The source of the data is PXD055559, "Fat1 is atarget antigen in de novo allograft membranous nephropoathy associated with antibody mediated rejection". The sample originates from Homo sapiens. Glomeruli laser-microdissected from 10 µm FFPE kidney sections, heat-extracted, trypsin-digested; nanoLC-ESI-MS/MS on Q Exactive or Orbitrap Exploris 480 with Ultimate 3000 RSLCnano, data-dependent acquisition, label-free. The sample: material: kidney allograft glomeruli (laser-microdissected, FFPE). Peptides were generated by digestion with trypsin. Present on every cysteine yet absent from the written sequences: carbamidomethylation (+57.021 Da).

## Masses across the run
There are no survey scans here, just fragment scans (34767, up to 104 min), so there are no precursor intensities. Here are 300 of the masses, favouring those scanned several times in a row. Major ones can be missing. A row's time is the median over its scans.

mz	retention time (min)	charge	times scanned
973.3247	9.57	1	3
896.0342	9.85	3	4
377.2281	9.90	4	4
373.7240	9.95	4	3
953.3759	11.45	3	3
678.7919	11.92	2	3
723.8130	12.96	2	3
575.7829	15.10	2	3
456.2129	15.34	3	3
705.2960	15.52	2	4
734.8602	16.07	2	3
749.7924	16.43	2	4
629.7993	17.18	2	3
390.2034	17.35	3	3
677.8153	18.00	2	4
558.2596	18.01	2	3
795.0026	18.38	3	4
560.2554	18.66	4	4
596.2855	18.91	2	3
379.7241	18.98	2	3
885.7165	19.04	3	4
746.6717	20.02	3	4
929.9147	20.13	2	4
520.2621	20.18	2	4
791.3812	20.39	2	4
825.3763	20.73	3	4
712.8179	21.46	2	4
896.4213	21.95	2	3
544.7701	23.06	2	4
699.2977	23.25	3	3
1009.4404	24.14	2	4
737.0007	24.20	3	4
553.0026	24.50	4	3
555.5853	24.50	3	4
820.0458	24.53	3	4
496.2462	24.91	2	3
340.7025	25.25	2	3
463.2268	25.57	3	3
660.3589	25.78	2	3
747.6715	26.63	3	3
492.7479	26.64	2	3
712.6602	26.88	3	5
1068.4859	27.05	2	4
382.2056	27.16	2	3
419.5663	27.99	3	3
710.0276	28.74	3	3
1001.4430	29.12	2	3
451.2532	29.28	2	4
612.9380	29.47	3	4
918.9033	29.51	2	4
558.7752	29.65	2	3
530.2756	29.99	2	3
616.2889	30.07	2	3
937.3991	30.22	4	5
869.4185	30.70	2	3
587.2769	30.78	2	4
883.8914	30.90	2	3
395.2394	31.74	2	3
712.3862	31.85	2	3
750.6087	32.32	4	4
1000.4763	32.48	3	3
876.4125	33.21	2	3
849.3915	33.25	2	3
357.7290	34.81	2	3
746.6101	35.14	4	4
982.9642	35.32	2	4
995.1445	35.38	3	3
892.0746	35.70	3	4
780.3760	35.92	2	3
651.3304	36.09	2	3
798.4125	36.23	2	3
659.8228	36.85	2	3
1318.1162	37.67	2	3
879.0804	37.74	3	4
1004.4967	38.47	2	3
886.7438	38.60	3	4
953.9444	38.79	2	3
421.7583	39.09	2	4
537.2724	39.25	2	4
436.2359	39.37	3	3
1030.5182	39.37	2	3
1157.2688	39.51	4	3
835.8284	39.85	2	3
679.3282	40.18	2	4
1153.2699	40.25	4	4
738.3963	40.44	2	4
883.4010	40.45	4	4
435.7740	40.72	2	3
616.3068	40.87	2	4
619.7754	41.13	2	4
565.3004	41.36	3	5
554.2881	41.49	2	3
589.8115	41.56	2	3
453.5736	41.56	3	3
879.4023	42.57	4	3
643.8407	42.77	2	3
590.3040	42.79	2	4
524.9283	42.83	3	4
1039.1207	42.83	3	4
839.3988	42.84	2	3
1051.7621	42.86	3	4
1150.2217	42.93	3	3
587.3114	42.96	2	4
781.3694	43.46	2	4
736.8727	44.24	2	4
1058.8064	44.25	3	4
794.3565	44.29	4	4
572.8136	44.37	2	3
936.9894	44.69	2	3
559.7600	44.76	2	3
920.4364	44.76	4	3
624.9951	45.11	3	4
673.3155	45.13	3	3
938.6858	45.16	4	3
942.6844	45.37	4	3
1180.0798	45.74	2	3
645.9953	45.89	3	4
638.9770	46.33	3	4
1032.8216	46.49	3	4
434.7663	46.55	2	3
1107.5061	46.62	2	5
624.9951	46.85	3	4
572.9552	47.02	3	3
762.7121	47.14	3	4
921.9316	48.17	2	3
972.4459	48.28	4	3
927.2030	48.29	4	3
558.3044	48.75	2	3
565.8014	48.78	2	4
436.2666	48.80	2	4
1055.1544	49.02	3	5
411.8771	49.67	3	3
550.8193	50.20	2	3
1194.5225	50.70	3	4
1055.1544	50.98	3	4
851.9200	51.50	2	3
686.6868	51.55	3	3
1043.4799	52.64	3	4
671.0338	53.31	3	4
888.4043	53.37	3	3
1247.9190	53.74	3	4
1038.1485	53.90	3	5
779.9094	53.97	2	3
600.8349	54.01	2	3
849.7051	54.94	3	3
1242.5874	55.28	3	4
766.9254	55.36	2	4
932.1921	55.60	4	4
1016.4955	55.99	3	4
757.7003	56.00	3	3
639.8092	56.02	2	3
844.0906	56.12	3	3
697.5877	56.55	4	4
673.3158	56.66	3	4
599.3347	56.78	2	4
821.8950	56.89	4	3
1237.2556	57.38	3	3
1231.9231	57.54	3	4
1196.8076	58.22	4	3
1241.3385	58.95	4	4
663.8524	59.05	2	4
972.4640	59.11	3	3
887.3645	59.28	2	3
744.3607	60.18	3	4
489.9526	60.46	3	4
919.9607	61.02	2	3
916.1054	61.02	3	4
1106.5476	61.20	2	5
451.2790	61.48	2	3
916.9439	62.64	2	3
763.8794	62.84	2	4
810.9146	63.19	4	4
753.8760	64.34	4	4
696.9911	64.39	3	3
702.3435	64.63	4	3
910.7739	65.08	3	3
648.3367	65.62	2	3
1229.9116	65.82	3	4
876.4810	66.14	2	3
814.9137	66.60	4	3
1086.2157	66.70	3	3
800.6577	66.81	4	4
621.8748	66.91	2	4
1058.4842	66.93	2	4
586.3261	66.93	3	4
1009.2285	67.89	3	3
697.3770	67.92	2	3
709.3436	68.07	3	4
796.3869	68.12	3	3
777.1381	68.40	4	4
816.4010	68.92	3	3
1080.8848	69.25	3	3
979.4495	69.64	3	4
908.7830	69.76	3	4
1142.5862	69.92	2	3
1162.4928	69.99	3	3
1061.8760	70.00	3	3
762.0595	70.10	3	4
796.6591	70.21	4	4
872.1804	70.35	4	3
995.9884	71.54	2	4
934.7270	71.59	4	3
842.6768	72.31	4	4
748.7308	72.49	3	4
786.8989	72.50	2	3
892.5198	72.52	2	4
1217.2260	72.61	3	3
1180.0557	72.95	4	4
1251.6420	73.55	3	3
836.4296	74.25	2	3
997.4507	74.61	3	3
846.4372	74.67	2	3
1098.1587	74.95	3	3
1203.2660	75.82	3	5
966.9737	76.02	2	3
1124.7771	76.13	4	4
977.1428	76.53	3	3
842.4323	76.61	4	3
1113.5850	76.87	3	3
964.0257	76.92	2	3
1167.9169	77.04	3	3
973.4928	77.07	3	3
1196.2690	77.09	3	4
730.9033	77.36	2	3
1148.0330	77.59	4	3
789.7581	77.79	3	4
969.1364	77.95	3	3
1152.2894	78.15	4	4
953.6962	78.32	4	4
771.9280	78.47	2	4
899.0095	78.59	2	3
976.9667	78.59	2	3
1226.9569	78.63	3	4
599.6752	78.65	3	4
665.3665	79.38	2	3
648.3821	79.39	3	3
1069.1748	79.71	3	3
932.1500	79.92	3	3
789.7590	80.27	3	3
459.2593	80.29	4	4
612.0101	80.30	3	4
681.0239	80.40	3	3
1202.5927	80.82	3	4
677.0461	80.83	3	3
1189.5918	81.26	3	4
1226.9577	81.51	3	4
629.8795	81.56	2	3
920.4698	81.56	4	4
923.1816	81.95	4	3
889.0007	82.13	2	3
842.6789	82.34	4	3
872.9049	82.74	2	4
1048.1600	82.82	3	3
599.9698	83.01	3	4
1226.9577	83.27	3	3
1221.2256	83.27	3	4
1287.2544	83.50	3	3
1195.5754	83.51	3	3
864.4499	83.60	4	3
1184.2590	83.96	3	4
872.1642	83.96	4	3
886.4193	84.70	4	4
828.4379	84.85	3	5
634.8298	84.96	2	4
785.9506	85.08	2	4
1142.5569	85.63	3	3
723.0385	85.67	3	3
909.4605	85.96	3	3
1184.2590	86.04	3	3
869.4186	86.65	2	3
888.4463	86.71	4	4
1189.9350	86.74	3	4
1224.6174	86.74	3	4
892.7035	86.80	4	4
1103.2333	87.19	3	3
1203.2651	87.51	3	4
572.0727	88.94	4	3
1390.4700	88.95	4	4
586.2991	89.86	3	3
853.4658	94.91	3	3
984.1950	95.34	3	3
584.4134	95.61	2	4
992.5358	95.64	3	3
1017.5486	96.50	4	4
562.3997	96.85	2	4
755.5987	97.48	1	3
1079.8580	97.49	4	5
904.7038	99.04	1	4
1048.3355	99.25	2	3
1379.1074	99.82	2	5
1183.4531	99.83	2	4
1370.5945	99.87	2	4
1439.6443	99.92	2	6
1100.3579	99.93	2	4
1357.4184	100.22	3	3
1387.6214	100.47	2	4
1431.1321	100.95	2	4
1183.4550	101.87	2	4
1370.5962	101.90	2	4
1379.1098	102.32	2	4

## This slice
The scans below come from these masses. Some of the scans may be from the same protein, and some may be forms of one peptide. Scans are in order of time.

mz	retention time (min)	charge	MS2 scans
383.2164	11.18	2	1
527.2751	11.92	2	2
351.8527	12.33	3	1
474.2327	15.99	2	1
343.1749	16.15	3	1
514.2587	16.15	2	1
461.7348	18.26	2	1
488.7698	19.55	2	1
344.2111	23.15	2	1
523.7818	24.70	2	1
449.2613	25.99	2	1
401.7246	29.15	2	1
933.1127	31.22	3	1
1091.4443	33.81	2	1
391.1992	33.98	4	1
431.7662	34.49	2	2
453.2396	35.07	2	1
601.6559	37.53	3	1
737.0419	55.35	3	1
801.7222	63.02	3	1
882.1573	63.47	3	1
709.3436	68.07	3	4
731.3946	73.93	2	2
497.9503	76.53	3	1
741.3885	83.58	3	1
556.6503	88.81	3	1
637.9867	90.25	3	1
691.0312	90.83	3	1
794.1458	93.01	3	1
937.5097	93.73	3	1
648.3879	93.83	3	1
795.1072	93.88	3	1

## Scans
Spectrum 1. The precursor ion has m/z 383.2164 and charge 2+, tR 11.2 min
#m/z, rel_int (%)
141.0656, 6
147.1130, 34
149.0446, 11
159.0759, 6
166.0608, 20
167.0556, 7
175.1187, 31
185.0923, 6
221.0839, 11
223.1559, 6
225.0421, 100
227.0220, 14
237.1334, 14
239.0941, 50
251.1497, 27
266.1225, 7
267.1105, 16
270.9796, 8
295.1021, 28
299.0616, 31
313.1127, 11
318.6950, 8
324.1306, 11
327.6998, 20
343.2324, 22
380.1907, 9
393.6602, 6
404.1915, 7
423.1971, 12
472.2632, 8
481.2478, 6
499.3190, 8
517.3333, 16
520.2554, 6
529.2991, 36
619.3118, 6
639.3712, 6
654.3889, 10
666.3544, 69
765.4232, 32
Best hit: VHGEPVK, 98%
From: SUN domain-containing protein 1 (SUN1, O94901)
What each peak is:
  147.1130 y1
  343.2324 y3
  529.2991 y5
  666.3544 y6
  237.1334 b2
  423.1971 b4
  520.2554 b5
  619.3118 b6
  765.4232 prec
  324.1306 internal HGE

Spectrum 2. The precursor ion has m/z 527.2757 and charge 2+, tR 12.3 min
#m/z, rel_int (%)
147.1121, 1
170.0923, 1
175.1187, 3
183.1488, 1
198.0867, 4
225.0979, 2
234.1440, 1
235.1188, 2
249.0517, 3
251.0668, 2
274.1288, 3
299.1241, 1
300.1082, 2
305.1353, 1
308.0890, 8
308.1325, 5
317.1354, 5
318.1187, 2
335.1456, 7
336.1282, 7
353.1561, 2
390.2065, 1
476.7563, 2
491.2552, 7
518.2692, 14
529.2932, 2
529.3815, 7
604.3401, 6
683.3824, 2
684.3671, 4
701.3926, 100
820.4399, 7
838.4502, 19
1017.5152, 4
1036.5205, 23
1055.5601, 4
Best hit: QSHPLTQSR, 99%
From: Tensin-1 (TNS1, Q9HBL0)
What each peak is:
  175.1187 y1
  390.2065 y3
  491.2552 y4
  604.3401 y5
  701.3926 y6
  838.4502 y7
  353.1561 b3
  683.3824 y6-H2O
  684.3671 y6-NH3
  820.4399 y7-H2O
  198.0867 b2-H2O
  335.1456 b3-H2O
  336.1282 b3-NH3
  518.2692 prec-H2O^2+
  225.0979 internal SH
  235.1188 internal HP

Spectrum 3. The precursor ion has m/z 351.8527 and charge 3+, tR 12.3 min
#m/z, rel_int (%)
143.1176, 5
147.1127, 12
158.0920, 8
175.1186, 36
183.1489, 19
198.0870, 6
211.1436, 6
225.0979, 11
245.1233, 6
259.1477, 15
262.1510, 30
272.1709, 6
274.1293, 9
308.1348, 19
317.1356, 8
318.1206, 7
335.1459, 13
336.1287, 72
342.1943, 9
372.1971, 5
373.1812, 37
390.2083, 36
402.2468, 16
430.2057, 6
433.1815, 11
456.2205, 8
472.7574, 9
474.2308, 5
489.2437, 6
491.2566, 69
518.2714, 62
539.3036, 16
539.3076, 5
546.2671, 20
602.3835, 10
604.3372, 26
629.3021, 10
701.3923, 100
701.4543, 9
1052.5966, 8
The same neutral mass as scan 2, in a different charge state and at about the same time. Shared peaks include that scan's y1, y3, y4, y5 and y6.
Best hit: QSHPLTQSR, 99%
From: Tensin-1 (TNS1, Q9HBL0)
What each peak is:
  175.1186 y1
  262.1510 y2
  390.2083 y3
  491.2566 y4
  604.3372 y5
  701.3923 y6
  158.0920 y1-NH3
  245.1233 y2-NH3
  372.1971 y3-H2O
  373.1812 y3-NH3
  474.2308 y4-NH3
  342.1943 y6-H2O^2+
  198.0870 b2-H2O
  335.1459 b3-H2O
  336.1287 b3-NH3
  433.1815 b4-NH3
  546.2671 b5-NH3
  183.1489 internal PL-CO
  211.1436 internal PL
  225.0979 internal SH

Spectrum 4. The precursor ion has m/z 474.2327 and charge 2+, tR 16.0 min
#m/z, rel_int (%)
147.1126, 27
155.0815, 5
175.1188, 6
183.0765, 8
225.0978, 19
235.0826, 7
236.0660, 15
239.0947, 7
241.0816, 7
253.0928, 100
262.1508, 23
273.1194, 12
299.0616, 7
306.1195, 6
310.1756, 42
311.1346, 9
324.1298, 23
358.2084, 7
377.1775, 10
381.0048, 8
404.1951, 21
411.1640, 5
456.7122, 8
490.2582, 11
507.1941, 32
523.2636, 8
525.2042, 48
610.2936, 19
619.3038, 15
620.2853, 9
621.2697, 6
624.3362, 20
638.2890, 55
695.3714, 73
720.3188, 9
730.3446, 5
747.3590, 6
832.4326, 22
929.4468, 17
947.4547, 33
Best hit: DHASNIYK, 99%
From: CD151 antigen (CD151, P48509)
What each peak is:
  147.1126 y1
  310.1756 y2
  624.3362 y5
  695.3714 y6
  832.4326 y7
  253.0928 b2
  324.1298 b3
  411.1640 b4
  525.2042 b5
  638.2890 b6
  235.0826 b2-H2O
  306.1195 b3-H2O
  507.1941 b5-H2O
  311.1346 b6-NH3^2+
  225.0978 a2
  610.2936 a6
  947.4547 prec
  273.1194 internal ASN

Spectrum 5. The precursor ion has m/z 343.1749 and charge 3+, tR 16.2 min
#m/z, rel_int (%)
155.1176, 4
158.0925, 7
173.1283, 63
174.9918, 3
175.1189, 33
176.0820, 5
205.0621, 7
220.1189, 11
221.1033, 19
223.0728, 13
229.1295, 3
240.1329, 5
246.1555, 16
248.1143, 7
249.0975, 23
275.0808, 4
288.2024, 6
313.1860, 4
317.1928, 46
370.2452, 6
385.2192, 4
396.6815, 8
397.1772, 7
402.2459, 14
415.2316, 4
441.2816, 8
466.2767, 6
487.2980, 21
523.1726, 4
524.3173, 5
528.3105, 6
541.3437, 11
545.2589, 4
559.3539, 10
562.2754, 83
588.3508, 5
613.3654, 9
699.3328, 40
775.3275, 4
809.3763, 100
Best hit: SIQHCNIR, 99%
From: Fibrillin-1 (FBN1, P35555)
What each peak is:
  175.1189 y1
  288.2024 y2
  402.2459 y3
  562.2754 y4
  699.3328 y5
  158.0925 y1-NH3
  385.2192 y3-NH3
  173.1283 a2

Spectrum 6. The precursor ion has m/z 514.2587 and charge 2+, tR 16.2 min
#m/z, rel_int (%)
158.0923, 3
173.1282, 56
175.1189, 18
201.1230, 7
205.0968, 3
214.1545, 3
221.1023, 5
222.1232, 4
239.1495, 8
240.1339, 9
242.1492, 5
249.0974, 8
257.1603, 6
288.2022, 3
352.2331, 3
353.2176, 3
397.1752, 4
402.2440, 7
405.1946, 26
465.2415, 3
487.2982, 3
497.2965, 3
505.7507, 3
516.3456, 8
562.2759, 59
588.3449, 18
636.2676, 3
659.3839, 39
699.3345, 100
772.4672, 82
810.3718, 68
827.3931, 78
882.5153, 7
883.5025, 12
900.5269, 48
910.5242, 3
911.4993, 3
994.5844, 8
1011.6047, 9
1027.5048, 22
Same neutral mass as scan 5, at another charge and at about the same time. Shared peaks include scan 5's y1, y2, y3, y4 and y5.
Best hit: SIQHCNIR, 99%
From: Fibrillin-1 (FBN1, P35555)
What each peak is:
  175.1189 y1
  288.2022 y2
  402.2440 y3
  562.2759 y4
  699.3345 y5
  827.3931 y6
  201.1230 b2
  158.0923 y1-NH3
  810.3718 y6-NH3
  173.1282 a2
  1027.5048 prec
  214.1545 internal IQ-CO
  242.1492 internal IQ

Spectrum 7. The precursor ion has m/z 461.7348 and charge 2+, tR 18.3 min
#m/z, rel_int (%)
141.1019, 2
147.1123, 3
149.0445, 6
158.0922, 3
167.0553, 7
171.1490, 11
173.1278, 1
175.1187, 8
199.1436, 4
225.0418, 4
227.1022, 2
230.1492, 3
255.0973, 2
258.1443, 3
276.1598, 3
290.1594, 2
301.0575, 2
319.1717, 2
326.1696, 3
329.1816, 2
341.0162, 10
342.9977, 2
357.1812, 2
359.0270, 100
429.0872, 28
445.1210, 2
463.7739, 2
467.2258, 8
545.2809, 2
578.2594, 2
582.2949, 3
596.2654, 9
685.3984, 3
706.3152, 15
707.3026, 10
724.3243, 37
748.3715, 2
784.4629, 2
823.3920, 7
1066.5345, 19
Best hit: VVQEYER, 99%
From: Podocin (NPHS2, Q9NP85)
What each peak is:
  175.1187 y1
  467.2258 y3
  596.2654 y4
  724.3243 y5
  823.3920 y6
  199.1436 b2
  158.0922 y1-NH3
  578.2594 y4-H2O
  706.3152 y5-H2O
  707.3026 y5-NH3
  171.1490 a2

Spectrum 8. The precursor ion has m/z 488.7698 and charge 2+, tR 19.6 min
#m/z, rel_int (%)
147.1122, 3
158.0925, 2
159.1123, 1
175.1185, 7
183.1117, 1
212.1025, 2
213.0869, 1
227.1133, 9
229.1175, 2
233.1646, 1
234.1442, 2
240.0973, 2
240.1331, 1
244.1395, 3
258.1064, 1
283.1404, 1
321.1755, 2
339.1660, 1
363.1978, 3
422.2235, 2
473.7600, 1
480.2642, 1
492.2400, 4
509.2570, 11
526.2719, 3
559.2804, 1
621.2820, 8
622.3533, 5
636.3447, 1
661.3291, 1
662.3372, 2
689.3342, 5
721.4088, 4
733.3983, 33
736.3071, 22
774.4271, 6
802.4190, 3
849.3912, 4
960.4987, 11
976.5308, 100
Best hit: SRPGQYIR, 99%
From: Na(+)/H(+) exchange regulatory cofactor NHE-RF2 (NHERF2, Q15599)
What each peak is:
  175.1185 y1
  636.3447 y5
  733.3983 y6
  244.1395 b2
  526.2719 b5
  689.3342 b6
  802.4190 b7
  158.0925 y1-NH3
  227.1133 b2-NH3
  774.4271 a7
  976.5308 prec
  283.1404 internal PGQ

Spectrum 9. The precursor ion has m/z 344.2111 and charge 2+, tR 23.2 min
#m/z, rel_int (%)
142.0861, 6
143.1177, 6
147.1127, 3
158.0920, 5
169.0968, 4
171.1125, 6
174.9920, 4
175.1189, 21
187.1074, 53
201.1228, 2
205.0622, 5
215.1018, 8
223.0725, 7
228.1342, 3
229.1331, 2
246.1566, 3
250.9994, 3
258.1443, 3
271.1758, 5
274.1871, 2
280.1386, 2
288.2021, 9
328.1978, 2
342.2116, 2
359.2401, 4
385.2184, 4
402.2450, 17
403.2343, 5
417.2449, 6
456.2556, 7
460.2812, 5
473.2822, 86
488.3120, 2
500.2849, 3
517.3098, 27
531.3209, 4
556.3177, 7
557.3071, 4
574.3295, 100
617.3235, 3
Best hit: LGGTLAR, 99%
From: Alpha-parvin (PARVA, Q9NVD7) (or a close relative)
What each peak is:
  175.1189 y1
  246.1566 y2
  359.2401 y3
  517.3098 y5
  574.3295 y6
  171.1125 b2
  228.1342 b3
  158.0920 y1-NH3
  342.2116 y3-NH3
  500.2849 y5-NH3
  556.3177 y6-H2O
  557.3071 y6-NH3
  143.1177 a2

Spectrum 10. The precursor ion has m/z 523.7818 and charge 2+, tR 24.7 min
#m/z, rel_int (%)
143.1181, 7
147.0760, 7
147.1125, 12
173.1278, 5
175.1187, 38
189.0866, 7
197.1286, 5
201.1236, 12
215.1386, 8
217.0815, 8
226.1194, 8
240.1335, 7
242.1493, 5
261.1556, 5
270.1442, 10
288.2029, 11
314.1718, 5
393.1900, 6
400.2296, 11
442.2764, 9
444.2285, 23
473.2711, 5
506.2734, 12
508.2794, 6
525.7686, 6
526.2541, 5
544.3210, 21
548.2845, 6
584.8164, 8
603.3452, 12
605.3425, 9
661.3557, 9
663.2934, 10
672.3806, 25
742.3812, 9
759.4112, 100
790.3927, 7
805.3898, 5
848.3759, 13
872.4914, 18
Best hit: SSLSQQQLR, 95%
From: Chondroitin sulfate proteoglycan 4 (CSPG4, Q6UVK1)
What each peak is:
  175.1187 y1
  288.2029 y2
  544.3210 y4
  672.3806 y5
  759.4112 y6
  872.4914 y7
  742.3812 y6-NH3
  270.1442 b3-H2O
  147.0760 a2
  173.1278 internal SL-CO
  201.1236 internal SL
  242.1493 internal QL

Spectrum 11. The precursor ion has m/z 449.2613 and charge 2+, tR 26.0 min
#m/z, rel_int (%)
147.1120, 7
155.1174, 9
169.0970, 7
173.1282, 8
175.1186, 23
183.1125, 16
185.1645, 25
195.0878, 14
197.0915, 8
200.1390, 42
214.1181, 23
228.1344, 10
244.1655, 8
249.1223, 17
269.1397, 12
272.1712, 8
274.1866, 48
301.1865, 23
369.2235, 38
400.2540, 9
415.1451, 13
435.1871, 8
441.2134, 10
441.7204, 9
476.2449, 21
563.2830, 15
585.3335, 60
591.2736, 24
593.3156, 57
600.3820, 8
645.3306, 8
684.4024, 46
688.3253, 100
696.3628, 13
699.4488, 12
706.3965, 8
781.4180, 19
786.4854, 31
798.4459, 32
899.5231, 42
Best hit: VNVGQVGPK, 99%
From: Thrombospondin type-1 domain-containing protein 7A (THSD7A, Q9UPZ6)
What each peak is:
  147.1120 y1
  244.1655 y2
  301.1865 y3
  400.2540 y4
  585.3335 y6
  684.4024 y7
  798.4459 y8
  214.1181 b2
  781.4180 y8-NH3
  197.0915 b2-NH3

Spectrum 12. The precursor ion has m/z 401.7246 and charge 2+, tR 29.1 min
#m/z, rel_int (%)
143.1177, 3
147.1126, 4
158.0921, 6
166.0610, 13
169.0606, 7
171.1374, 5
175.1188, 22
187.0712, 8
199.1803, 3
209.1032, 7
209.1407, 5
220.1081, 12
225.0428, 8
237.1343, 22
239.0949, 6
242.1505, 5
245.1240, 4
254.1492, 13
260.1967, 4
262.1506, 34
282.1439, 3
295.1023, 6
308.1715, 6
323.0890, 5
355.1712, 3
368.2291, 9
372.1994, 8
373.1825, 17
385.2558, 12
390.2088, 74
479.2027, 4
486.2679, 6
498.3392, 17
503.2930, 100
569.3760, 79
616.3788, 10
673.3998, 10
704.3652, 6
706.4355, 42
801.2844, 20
Best hit: EGILQSR, 99%
From: Alpha-parvin (PARVA, Q9NVD7)
What each peak is:
  175.1188 y1
  262.1506 y2
  390.2088 y3
  503.2930 y4
  616.3788 y5
  673.3998 y6
  187.0712 b2
  158.0921 y1-NH3
  245.1240 y2-NH3
  372.1994 y3-H2O
  373.1825 y3-NH3
  486.2679 y4-NH3
  169.0606 b2-H2O
  282.1439 b3-H2O
  242.1505 internal LQ

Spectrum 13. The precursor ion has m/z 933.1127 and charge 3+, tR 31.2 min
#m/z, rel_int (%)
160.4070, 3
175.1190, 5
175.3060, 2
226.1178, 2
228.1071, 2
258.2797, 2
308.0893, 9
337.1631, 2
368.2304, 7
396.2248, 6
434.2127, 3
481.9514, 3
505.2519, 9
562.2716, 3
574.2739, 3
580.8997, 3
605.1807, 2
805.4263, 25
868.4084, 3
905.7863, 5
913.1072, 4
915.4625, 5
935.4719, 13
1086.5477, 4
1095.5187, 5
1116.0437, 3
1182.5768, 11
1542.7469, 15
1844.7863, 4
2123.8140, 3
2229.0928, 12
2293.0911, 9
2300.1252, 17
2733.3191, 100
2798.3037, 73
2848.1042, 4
Best hit: AGPAHAGHTAPM[+15.9949]RPSYSAQEGLAGYQR, 60%
From: Tensin-1 (TNS1, Q9HBL0), if the peptide is right
What each peak is:
  175.1190 y1
  2293.0911 y21
  1182.5768 y22^2+
  226.1178 b3
  434.2127 b5
  505.2519 b6
  562.2716 b7
  2229.0928 y21-CH4SO
  2300.1252 y22-CH4SO

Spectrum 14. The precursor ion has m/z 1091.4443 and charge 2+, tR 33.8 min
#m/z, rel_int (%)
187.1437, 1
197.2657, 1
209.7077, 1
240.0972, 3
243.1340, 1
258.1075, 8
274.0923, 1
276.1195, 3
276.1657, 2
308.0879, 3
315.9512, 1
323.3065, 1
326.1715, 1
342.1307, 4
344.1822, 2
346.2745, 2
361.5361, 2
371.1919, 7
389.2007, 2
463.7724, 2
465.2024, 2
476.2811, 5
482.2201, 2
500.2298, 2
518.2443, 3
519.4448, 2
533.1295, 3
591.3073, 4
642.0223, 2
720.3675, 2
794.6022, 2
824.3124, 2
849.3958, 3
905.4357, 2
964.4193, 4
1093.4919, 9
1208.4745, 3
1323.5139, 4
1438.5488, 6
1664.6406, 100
Best hit: SSTLEPEDDDEDEEDTVTR, 99%
From: Protein eva-1 homolog B (EVA1B, Q9NVM1)
What each peak is:
  276.1657 y2
  476.2811 y4
  591.3073 y5
  849.3958 y7
  964.4193 y8
  1208.4745 y10
  1323.5139 y11
  1438.5488 y12
  1664.6406 y14
  276.1195 b3
  389.2007 b4
  518.2443 b5
  824.3124 y14-NH3^2+
  258.1075 b3-H2O
  371.1919 b4-H2O
  500.2298 b5-H2O
  243.1340 internal LE
  326.1715 internal TLE-H2O
  342.1307 internal PED
  344.1822 internal TLE

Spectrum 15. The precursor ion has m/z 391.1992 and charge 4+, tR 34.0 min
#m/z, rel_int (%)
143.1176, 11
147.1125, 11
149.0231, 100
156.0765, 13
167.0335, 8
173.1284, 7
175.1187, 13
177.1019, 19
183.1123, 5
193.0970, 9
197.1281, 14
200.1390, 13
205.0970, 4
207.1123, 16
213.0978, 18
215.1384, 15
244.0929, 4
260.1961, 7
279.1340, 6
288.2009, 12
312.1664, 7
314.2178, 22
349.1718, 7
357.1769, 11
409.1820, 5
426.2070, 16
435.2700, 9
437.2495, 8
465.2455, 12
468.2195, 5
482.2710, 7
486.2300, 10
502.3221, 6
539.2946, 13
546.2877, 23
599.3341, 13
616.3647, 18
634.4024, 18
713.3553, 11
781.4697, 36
Best hit: K[+14.0157]GPQGYGFNLHSDK, 40%
From: Na(+)/H(+) exchange regulatory cofactor NHE-RF2 (NHERF2, Q15599), if the peptide is right
What each peak is:
  147.1125 y1
  349.1718 y3
  486.2300 y4
  713.3553 y6
  200.1390 b2
  482.2710 b5
  468.2195 y4-H2O
  183.1123 b2-NH3
  465.2455 b5-NH3

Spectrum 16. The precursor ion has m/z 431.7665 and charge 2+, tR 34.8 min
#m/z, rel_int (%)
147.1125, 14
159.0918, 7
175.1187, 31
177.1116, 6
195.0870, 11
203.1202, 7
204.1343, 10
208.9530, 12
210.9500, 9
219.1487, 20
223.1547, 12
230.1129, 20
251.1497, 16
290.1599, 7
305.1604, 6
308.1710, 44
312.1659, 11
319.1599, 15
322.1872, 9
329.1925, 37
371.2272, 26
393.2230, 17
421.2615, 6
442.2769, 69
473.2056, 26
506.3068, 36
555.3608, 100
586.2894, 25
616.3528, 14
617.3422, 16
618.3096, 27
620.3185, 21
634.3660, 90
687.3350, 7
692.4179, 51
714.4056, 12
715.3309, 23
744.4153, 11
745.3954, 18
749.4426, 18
Best hit: LGHLLPGR, 99%
From: Podocin (NPHS2, Q9NP85)
What each peak is:
  175.1187 y1
  329.1925 y3
  442.2769 y4
  555.3608 y5
  692.4179 y6
  749.4426 y7
  308.1710 b3
  312.1659 y3-NH3
  290.1599 b3-H2O
  195.0870 internal GH
  223.1547 internal HL-CO
  251.1497 internal HL

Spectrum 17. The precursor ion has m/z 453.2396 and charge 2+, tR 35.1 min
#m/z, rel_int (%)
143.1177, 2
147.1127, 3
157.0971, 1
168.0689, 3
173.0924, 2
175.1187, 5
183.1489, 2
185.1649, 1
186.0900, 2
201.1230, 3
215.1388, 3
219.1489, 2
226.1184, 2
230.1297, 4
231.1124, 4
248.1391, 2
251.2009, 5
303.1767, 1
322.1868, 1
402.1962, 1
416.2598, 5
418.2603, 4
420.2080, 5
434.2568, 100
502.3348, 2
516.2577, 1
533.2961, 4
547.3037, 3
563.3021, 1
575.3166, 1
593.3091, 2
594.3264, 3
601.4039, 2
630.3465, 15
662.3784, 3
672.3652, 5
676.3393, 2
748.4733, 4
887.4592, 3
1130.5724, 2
Best hit: QFPIGSEK, 90%
From: Thrombospondin type-1 domain-containing protein 7A (THSD7A, Q9UPZ6)
What each peak is:
  147.1127 y1
  420.2080 y4
  533.2961 y5
  630.3465 y6
  402.1962 y4-H2O
  516.2577 y5-NH3
  248.1391 a2

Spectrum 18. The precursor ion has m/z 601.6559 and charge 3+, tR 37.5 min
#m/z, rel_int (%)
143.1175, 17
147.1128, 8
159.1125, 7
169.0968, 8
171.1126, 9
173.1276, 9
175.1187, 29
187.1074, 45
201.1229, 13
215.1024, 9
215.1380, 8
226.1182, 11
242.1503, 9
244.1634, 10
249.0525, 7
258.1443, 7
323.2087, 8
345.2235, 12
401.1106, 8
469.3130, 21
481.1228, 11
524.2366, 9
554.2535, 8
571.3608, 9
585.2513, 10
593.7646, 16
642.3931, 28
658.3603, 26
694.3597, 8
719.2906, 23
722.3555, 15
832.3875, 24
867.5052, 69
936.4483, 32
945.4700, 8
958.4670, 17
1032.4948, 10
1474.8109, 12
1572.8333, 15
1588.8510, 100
Best hit: DVNERPPQPQASVPLR, 90%
From: Chondroitin sulfate proteoglycan 4 (CSPG4, Q6UVK1)
What each peak is:
  175.1187 y1
  571.3608 y5
  642.3931 y6
  867.5052 y8
  1474.8109 y13
  1588.8510 y14
  215.1024 b2
  936.4483 b8
  187.1074 a2
  226.1182 internal PQ
  258.1443 internal ASV

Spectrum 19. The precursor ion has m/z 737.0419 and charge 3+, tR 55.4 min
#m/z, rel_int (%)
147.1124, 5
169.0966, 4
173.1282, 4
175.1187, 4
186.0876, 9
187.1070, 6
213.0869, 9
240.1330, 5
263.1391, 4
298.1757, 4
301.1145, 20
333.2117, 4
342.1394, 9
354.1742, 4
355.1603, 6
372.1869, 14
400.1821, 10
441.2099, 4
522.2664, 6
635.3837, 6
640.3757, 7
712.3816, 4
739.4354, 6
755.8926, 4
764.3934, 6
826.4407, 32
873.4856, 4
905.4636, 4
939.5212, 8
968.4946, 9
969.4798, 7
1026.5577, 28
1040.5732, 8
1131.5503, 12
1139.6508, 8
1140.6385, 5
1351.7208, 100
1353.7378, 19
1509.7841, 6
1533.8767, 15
Best hit: GGADVSGGVSAPDISLGEGHLSVK, 99%
From: Neuroblast differentiation-associated protein AHNAK (AHNAK, Q09666)
What each peak is:
  147.1124 y1
  333.2117 y3
  640.3757 y6
  826.4407 y8
  939.5212 y9
  1026.5577 y10
  1139.6508 y11
  1351.7208 y13
  1509.7841 y15
  905.4636 y19^2+
  186.0876 b3
  301.1145 b4
  400.1821 b5
  372.1869 a5
  169.0966 internal AP
  187.1070 internal VS
  213.0869 internal PD

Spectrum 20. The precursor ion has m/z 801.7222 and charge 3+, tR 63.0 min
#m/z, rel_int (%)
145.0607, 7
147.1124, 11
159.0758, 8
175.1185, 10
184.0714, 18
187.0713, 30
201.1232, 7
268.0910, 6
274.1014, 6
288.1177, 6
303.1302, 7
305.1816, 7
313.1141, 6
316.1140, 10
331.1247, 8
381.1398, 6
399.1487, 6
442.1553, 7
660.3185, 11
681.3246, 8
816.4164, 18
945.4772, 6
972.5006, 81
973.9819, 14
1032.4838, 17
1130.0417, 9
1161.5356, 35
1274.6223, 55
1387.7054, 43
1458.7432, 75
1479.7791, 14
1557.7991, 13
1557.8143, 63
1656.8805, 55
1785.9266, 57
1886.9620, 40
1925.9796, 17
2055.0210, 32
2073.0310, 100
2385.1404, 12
Best hit: GSGEEGTEVVALLESERPEEGTK, 99%
From: Podocin (NPHS2, Q9NP85)
What each peak is:
  147.1124 y1
  305.1816 y3
  660.3185 y6
  816.4164 y7
  1161.5356 y10
  1274.6223 y11
  1387.7054 y12
  1458.7432 y13
  1557.8143 y14
  1656.8805 y15
  1785.9266 y16
  1886.9620 y17
  972.5006 y18^2+
  2073.0310 y19
  1130.0417 y21^2+
  145.0607 b2
  331.1247 b4
  1925.9796 y18-H2O
  2055.0210 y19-H2O
  184.0714 b3-H2O
  313.1141 b4-H2O
  442.1553 b5-H2O
  303.1302 a4
  159.0758 internal GT
  187.0713 internal GE
  274.1014 internal SGE
  288.1177 internal EGT
  316.1140 internal GEE

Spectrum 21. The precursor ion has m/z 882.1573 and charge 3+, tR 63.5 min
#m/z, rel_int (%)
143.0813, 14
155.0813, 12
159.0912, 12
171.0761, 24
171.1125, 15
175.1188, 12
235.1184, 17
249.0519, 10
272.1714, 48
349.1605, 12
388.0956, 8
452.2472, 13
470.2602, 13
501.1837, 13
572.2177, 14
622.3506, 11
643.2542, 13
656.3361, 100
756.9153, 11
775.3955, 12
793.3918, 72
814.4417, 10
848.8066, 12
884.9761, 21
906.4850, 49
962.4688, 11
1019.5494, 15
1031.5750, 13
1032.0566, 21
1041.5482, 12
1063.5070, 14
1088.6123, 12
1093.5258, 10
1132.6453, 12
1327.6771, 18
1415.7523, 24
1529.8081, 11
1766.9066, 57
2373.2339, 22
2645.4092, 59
Best hit: TPLSALGLKPHNPADILLHPTGEPR, 90%
From: Tensin-1 (TNS1, Q9HBL0)
What each peak is:
  175.1188 y1
  272.1714 y2
  656.3361 y6
  793.3918 y7
  906.4850 y8
  1019.5494 y9
  1132.6453 y10
  1415.7523 y13
  1529.8081 y14
  1031.5750 y19^2+
  470.2602 b5
  756.9153 b15^2+
  775.3955 y7-H2O
  452.2472 b5-H2O
  622.3506 b7-H2O
  171.1125 a2
  235.1184 internal PH
  349.1605 internal PHN

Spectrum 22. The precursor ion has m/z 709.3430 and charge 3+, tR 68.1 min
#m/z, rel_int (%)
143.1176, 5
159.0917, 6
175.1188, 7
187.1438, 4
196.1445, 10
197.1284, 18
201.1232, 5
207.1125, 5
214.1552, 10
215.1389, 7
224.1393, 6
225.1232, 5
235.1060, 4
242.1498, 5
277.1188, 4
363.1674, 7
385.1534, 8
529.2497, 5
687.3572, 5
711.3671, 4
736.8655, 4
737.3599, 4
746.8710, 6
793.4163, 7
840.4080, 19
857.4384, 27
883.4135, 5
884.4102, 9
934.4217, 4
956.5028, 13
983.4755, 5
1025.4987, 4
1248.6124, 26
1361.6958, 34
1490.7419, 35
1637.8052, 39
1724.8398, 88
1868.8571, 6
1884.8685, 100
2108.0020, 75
Best hit: QLCSFEIYEVPWENRR, 99%
From: Cystatin-SN (CST1, P01037)
What each peak is:
  175.1188 y1
  857.4384 y6
  956.5028 y7
  1248.6124 y9
  1361.6958 y10
  1490.7419 y11
  1637.8052 y12
  1724.8398 y13
  1884.8685 y14
  242.1498 b2
  840.4080 y6-NH3
  736.8655 y11-H2O^2+
  737.3599 y11-NH3^2+
  934.4217 y14-NH3^2+
  224.1393 b2-H2O
  225.1232 b2-NH3
  385.1534 b3-NH3
  214.1552 a2
  197.1284 internal VP
  207.1125 internal SF-CO
  235.1060 internal SF
  277.1188 internal FE
  159.0917 Imm-W

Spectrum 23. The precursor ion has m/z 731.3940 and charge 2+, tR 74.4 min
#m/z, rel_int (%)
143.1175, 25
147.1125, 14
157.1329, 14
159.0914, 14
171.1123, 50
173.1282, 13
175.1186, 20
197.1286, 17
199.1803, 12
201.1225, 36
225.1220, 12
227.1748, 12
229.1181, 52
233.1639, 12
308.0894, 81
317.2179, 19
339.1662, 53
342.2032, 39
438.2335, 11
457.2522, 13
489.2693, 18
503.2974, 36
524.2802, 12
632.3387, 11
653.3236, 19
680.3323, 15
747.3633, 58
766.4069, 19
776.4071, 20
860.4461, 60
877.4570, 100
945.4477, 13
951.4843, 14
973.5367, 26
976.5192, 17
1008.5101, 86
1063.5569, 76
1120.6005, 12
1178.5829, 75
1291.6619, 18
Best hit: VALDSVTCIWGIK, 99%
From: Podocin (NPHS2, Q9NP85)
What each peak is:
  147.1125 y1
  317.2179 y3
  503.2974 y4
  776.4071 y6
  877.4570 y7
  976.5192 y8
  1063.5569 y9
  1178.5829 y10
  1291.6619 y11
  171.1123 b2
  143.1175 a2
  173.1282 internal VT-CO
  201.1225 internal VT
  229.1181 internal LD
  159.0914 Imm-W

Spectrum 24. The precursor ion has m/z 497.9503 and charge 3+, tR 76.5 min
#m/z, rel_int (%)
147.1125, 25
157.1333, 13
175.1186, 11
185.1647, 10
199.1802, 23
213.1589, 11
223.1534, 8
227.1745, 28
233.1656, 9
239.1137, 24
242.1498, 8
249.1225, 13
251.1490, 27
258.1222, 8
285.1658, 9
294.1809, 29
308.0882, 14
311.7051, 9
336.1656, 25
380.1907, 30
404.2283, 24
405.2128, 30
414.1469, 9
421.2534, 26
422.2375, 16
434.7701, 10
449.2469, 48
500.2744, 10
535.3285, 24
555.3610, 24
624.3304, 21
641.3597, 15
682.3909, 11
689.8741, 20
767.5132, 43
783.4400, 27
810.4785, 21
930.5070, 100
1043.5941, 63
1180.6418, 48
Best hit: IPTHLFTFIQFK, 99%
From: RNA-binding protein RO60 (RO60, P10155)
What each peak is:
  147.1125 y1
  294.1809 y2
  422.2375 y3
  535.3285 y4
  682.3909 y5
  783.4400 y6
  930.5070 y7
  1043.5941 y8
  1180.6418 y9
  641.3597 y10^2+
  689.8741 y11^2+
  449.2469 b4
  404.2283 y3-H2O
  405.2128 y3-NH3
  421.2534 a4
  223.1534 internal HL-CO
  239.1137 internal TH
  242.1498 internal IQ
  249.1225 internal FT
  251.1490 internal HL
  336.1656 internal PTH

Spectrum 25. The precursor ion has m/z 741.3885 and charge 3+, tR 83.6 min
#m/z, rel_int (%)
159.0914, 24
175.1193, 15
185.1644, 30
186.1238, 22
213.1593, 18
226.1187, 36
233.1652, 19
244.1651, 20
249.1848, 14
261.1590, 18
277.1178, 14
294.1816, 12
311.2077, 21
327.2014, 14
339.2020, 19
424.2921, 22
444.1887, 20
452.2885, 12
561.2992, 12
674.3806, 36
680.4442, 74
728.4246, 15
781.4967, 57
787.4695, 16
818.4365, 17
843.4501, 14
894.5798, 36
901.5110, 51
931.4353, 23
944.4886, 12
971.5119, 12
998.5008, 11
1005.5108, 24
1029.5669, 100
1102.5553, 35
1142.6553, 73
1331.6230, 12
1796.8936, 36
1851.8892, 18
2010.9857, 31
Best hit: VLNVSFAFELMQDGGLEKPK, 90%
From: Alpha-parvin (PARVA, Q9NVD7)
What each peak is:
  244.1651 y2
  728.4246 y7
  843.4501 y8
  971.5119 y9
  1102.5553 y10
  1796.8936 y16
  1005.5108 y18^2+
  213.1593 b2
  327.2014 b3
  185.1644 a2

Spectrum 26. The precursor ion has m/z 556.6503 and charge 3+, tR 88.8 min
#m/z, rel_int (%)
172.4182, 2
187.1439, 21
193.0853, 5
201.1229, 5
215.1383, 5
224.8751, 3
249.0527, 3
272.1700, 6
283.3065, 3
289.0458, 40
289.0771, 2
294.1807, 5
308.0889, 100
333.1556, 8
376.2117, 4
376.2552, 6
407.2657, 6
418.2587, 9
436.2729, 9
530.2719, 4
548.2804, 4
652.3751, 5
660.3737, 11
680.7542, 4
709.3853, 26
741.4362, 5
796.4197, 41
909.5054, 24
Best hit: TLFANIVLSGGSTLFK, 99%
From: Beta-centractin (ACTR1B, P42025)
What each peak is:
  294.1807 y2
  407.2657 y3
  652.3751 y6
  709.3853 y7
  796.4197 y8
  909.5054 y9
  215.1383 b2
  660.3737 b6
  741.4362 b7-H2O
  187.1439 a2
  201.1229 internal LS
  333.1556 internal FAN

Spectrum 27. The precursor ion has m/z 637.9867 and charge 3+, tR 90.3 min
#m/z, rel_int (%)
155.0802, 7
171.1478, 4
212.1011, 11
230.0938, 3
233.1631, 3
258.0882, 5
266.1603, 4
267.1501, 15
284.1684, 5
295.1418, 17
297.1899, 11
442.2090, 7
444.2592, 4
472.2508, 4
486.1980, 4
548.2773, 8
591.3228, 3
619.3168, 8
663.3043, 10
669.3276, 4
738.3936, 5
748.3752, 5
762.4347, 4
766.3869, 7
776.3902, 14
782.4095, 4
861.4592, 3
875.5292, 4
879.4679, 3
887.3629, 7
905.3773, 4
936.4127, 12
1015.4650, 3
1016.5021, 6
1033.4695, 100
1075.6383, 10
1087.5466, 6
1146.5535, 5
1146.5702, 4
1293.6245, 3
Best hit: GPGLFFFLPCLDTYHK, 99%
From: Podocin (NPHS2, Q9NP85)
What each peak is:
  284.1684 y2
  548.2773 y4
  663.3043 y5
  776.3902 y6
  936.4127 y7
  1033.4695 y8
  1146.5535 y9
  1293.6245 y10
  155.0802 b2
  212.1011 b3
  472.2508 b5
  619.3168 b6
  766.3869 b7
  879.4679 b8
  266.1603 y2-H2O
  1015.4650 y8-H2O
  748.3752 b7-H2O
  861.4592 b8-H2O
  444.2592 a5
  591.3228 a6
  738.3936 a7
  230.0938 internal PC-CO
  258.0882 internal PC
  295.1418 internal FF
  442.2090 internal FFF
  486.1980 internal PCLD

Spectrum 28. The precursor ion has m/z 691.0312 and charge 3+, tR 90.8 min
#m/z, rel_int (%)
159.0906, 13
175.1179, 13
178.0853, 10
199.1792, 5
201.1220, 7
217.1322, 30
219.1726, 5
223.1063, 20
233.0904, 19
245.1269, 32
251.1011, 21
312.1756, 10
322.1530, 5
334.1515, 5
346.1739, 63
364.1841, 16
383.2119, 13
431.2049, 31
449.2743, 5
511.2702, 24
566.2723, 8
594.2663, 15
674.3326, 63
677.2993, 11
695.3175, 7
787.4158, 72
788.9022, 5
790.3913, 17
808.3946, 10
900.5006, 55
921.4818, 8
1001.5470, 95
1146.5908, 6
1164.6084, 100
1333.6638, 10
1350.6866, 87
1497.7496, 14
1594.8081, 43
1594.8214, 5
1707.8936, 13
Best hit: YSLLPFWYTLLYQAHR, 99%
From: Neutral alpha-glucosidase AB (GANAB, Q14697)
What each peak is:
  175.1179 y1
  312.1756 y2
  383.2119 y3
  511.2702 y4
  674.3326 y5
  787.4158 y6
  900.5006 y7
  1001.5470 y8
  1164.6084 y9
  1350.6866 y10
  1497.7496 y11
  1594.8081 y12
  1707.8936 y13
  251.1011 b2
  364.1841 b3
  1146.5908 y9-H2O
  1333.6638 y10-NH3
  788.9022 y12-H2O^2+
  233.0904 b2-H2O
  346.1739 b3-H2O
  223.1063 a2
  201.1220 internal SL
  217.1322 internal PF-CO
  245.1269 internal PF
  334.1515 internal FW
  431.2049 internal PFW
  594.2663 internal PFWY
  695.3175 internal PFWYT
  808.3946 internal PFWYTL
  159.0906 Imm-W

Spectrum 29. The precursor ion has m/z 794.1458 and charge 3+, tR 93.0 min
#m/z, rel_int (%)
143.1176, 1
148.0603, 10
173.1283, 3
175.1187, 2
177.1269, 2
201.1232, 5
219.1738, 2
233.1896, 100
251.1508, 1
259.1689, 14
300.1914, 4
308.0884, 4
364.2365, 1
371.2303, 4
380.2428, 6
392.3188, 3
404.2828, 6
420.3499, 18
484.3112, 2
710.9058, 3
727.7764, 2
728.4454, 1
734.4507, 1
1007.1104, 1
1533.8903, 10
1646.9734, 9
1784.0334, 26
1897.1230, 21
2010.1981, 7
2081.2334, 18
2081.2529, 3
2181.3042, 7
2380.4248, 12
Best hit: SLVAILHLLVALSQYFRAPIR, 90%
From: Alpha-parvin (PARVA, Q9NVD7)
What each peak is:
  175.1187 y1
  710.9058 y12^2+
  1533.8903 y13
  1646.9734 y14
  1784.0334 y15
  1897.1230 y16
  2010.1981 y17
  2081.2334 y18
  201.1232 b2
  300.1914 b3
  371.2303 b4
  484.3112 b5
  734.4507 b7
  173.1283 a2
  2380.4248 prec
  364.2365 internal ILH

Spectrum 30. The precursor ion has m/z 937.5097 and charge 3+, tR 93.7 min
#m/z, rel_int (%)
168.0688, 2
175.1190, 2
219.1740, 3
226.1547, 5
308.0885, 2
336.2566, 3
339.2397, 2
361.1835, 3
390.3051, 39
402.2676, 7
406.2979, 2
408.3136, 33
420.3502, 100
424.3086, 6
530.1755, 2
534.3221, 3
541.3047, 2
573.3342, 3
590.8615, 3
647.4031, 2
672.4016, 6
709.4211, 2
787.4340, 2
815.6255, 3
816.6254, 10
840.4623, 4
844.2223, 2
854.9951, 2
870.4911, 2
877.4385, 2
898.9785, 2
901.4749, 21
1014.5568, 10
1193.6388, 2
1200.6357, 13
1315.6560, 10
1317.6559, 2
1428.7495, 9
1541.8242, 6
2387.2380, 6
Best hit: SDPKLQELMKVLIDWINDVLVGER, 99%
From: Alpha-parvin (PARVA, Q9NVD7)
What each peak is:
  175.1190 y1
  361.1835 y3
  573.3342 y5
  672.4016 y6
  787.4340 y7
  901.4749 y8
  1014.5568 y9
  1200.6357 y10
  1315.6560 y11
  1428.7495 y12
  1541.8242 y13
  541.3047 b5
  898.9785 b15^2+
  339.2397 internal PKL
  709.4211 internal PKLQEL

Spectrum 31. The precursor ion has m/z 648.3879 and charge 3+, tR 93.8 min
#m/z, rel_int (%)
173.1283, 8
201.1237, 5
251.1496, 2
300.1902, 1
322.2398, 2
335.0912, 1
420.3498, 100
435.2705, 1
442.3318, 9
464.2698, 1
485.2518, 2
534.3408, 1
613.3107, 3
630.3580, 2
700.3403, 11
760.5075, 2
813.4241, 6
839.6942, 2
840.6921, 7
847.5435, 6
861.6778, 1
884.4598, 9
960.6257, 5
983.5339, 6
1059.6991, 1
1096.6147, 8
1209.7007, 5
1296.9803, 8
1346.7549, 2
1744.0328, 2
Compared with scan 29, this peptide measures about 437.27 Da lighter. The peaks in common include that scan's b2 and b3. Moved by the same mass: that scan's y13 to 1096.6147 (y9 here), y14 to 1209.7007 (y10 here), y15 to 1346.7549 (y11 here).
Best hit: SLVAILHLLVALSQYFR, 99%
From: Alpha-parvin (PARVA, Q9NVD7)
What each peak is:
  485.2518 y3
  613.3107 y4
  700.3403 y5
  813.4241 y6
  884.4598 y7
  983.5339 y8
  1096.6147 y9
  1209.7007 y10
  1346.7549 y11
  201.1237 b2
  300.1902 b3
  847.5435 b8
  960.6257 b9
  1059.6991 b10
  173.1283 a2
  435.2705 internal AILH

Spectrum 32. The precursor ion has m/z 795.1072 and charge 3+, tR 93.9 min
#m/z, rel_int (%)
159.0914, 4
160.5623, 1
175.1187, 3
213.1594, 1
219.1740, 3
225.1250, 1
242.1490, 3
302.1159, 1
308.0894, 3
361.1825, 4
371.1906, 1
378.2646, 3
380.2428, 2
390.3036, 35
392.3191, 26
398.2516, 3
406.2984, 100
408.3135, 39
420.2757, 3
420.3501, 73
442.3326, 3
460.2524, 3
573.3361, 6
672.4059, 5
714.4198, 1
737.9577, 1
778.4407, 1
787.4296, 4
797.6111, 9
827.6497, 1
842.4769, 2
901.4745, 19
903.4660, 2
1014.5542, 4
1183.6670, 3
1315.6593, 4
Compared with scan 30, this peptide measures about 427.21 Da lighter. Recurring here: scan 30's y1, y3, y5, y6, y7, y8, y9 and y11.
Best hit: LQELMKVLIDWINDVLVGER, 99%
From: Alpha-parvin (PARVA, Q9NVD7)
What each peak is:
  175.1187 y1
  361.1825 y3
  460.2524 y4
  573.3361 y5
  672.4059 y6
  787.4296 y7
  901.4745 y8
  1014.5542 y9
  1315.6593 y11
  242.1490 b2
  371.1906 b3
  842.4769 b7
  1183.6670 b10
  225.1250 b2-NH3
  159.0914 Imm-W

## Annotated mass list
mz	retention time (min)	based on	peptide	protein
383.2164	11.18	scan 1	VHGEPVK	SUN1
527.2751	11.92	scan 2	QSHPLTQSR	TNS1
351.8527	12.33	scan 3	QSHPLTQSR	TNS1
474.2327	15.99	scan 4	DHASNIYK	CD151
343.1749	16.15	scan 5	SIQHCNIR	FBN1
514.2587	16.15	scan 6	SIQHCNIR	FBN1
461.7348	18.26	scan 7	VVQEYER	NPHS2
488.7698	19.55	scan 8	SRPGQYIR	NHERF2
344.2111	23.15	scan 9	LGGTLAR	PARVA (or a close relative)
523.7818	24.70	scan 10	SSLSQQQLR	CSPG4
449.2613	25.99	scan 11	VNVGQVGPK	THSD7A
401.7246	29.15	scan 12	EGILQSR	PARVA
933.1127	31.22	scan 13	AGPAHAGHTAPM[+15.9949]RPSYSAQEGLAGYQR (uncertain)	TNS1, if the peptide is right
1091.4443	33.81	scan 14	SSTLEPEDDDEDEEDTVTR	EVA1B
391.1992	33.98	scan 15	K[+14.0157]GPQGYGFNLHSDK (only a guess)	NHERF2, if the peptide is right
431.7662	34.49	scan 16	LGHLLPGR	NPHS2
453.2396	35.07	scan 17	QFPIGSEK	THSD7A
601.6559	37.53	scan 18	DVNERPPQPQASVPLR	CSPG4
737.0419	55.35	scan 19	GGADVSGGVSAPDISLGEGHLSVK	AHNAK
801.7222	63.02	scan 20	GSGEEGTEVVALLESERPEEGTK	NPHS2
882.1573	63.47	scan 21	TPLSALGLKPHNPADILLHPTGEPR	TNS1
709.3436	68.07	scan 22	QLCSFEIYEVPWENRR	CST1
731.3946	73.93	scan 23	VALDSVTCIWGIK	NPHS2
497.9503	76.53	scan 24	IPTHLFTFIQFK	RO60
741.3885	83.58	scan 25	VLNVSFAFELMQDGGLEKPK	PARVA
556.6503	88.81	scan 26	TLFANIVLSGGSTLFK	ACTR1B
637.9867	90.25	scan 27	GPGLFFFLPCLDTYHK	NPHS2
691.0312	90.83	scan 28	YSLLPFWYTLLYQAHR	GANAB
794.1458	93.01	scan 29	SLVAILHLLVALSQYFRAPIR	PARVA
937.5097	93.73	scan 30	SDPKLQELMKVLIDWINDVLVGER	PARVA
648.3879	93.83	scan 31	SLVAILHLLVALSQYFR	PARVA
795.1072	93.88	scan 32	LQELMKVLIDWINDVLVGER	PARVA

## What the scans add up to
- Scans 2, 3 and 21: 2 peptides of Tensin-1 (TNS1, Q9HBL0). These scans cover residues 880-888 and 1103-1127 of its 1839 residues. Scan 13 may belong here too.
- Scans 7, 16, 20, 23 and 27: 5 peptides of Podocin (NPHS2, Q9NP85). These scans cover residues 72-94, 127-133, 139-146, 149-164 and 247-259 of its 383 residues.
- Scans 9, 12, 25, 29, 30, 31 and 32: 7 peptides of Alpha-parvin (PARVA, Q9NVD7). These scans cover residues 33-39, 90-113, 186-206, 222-228 and 324-343 of its 372 residues. 1 of the peptides could also come from a close relative.
- Scans 10 and 18: 2 peptides of Chondroitin sulfate proteoglycan 4 (CSPG4, Q6UVK1). These scans cover residues 1827-1842 and 1959-1967 of its 2322 residues.
- Scans 11 and 17: 2 peptides of Thrombospondin type-1 domain-containing protein 7A (THSD7A, Q9UPZ6). These scans cover residues 394-401 and 742-750 of its 1657 residues.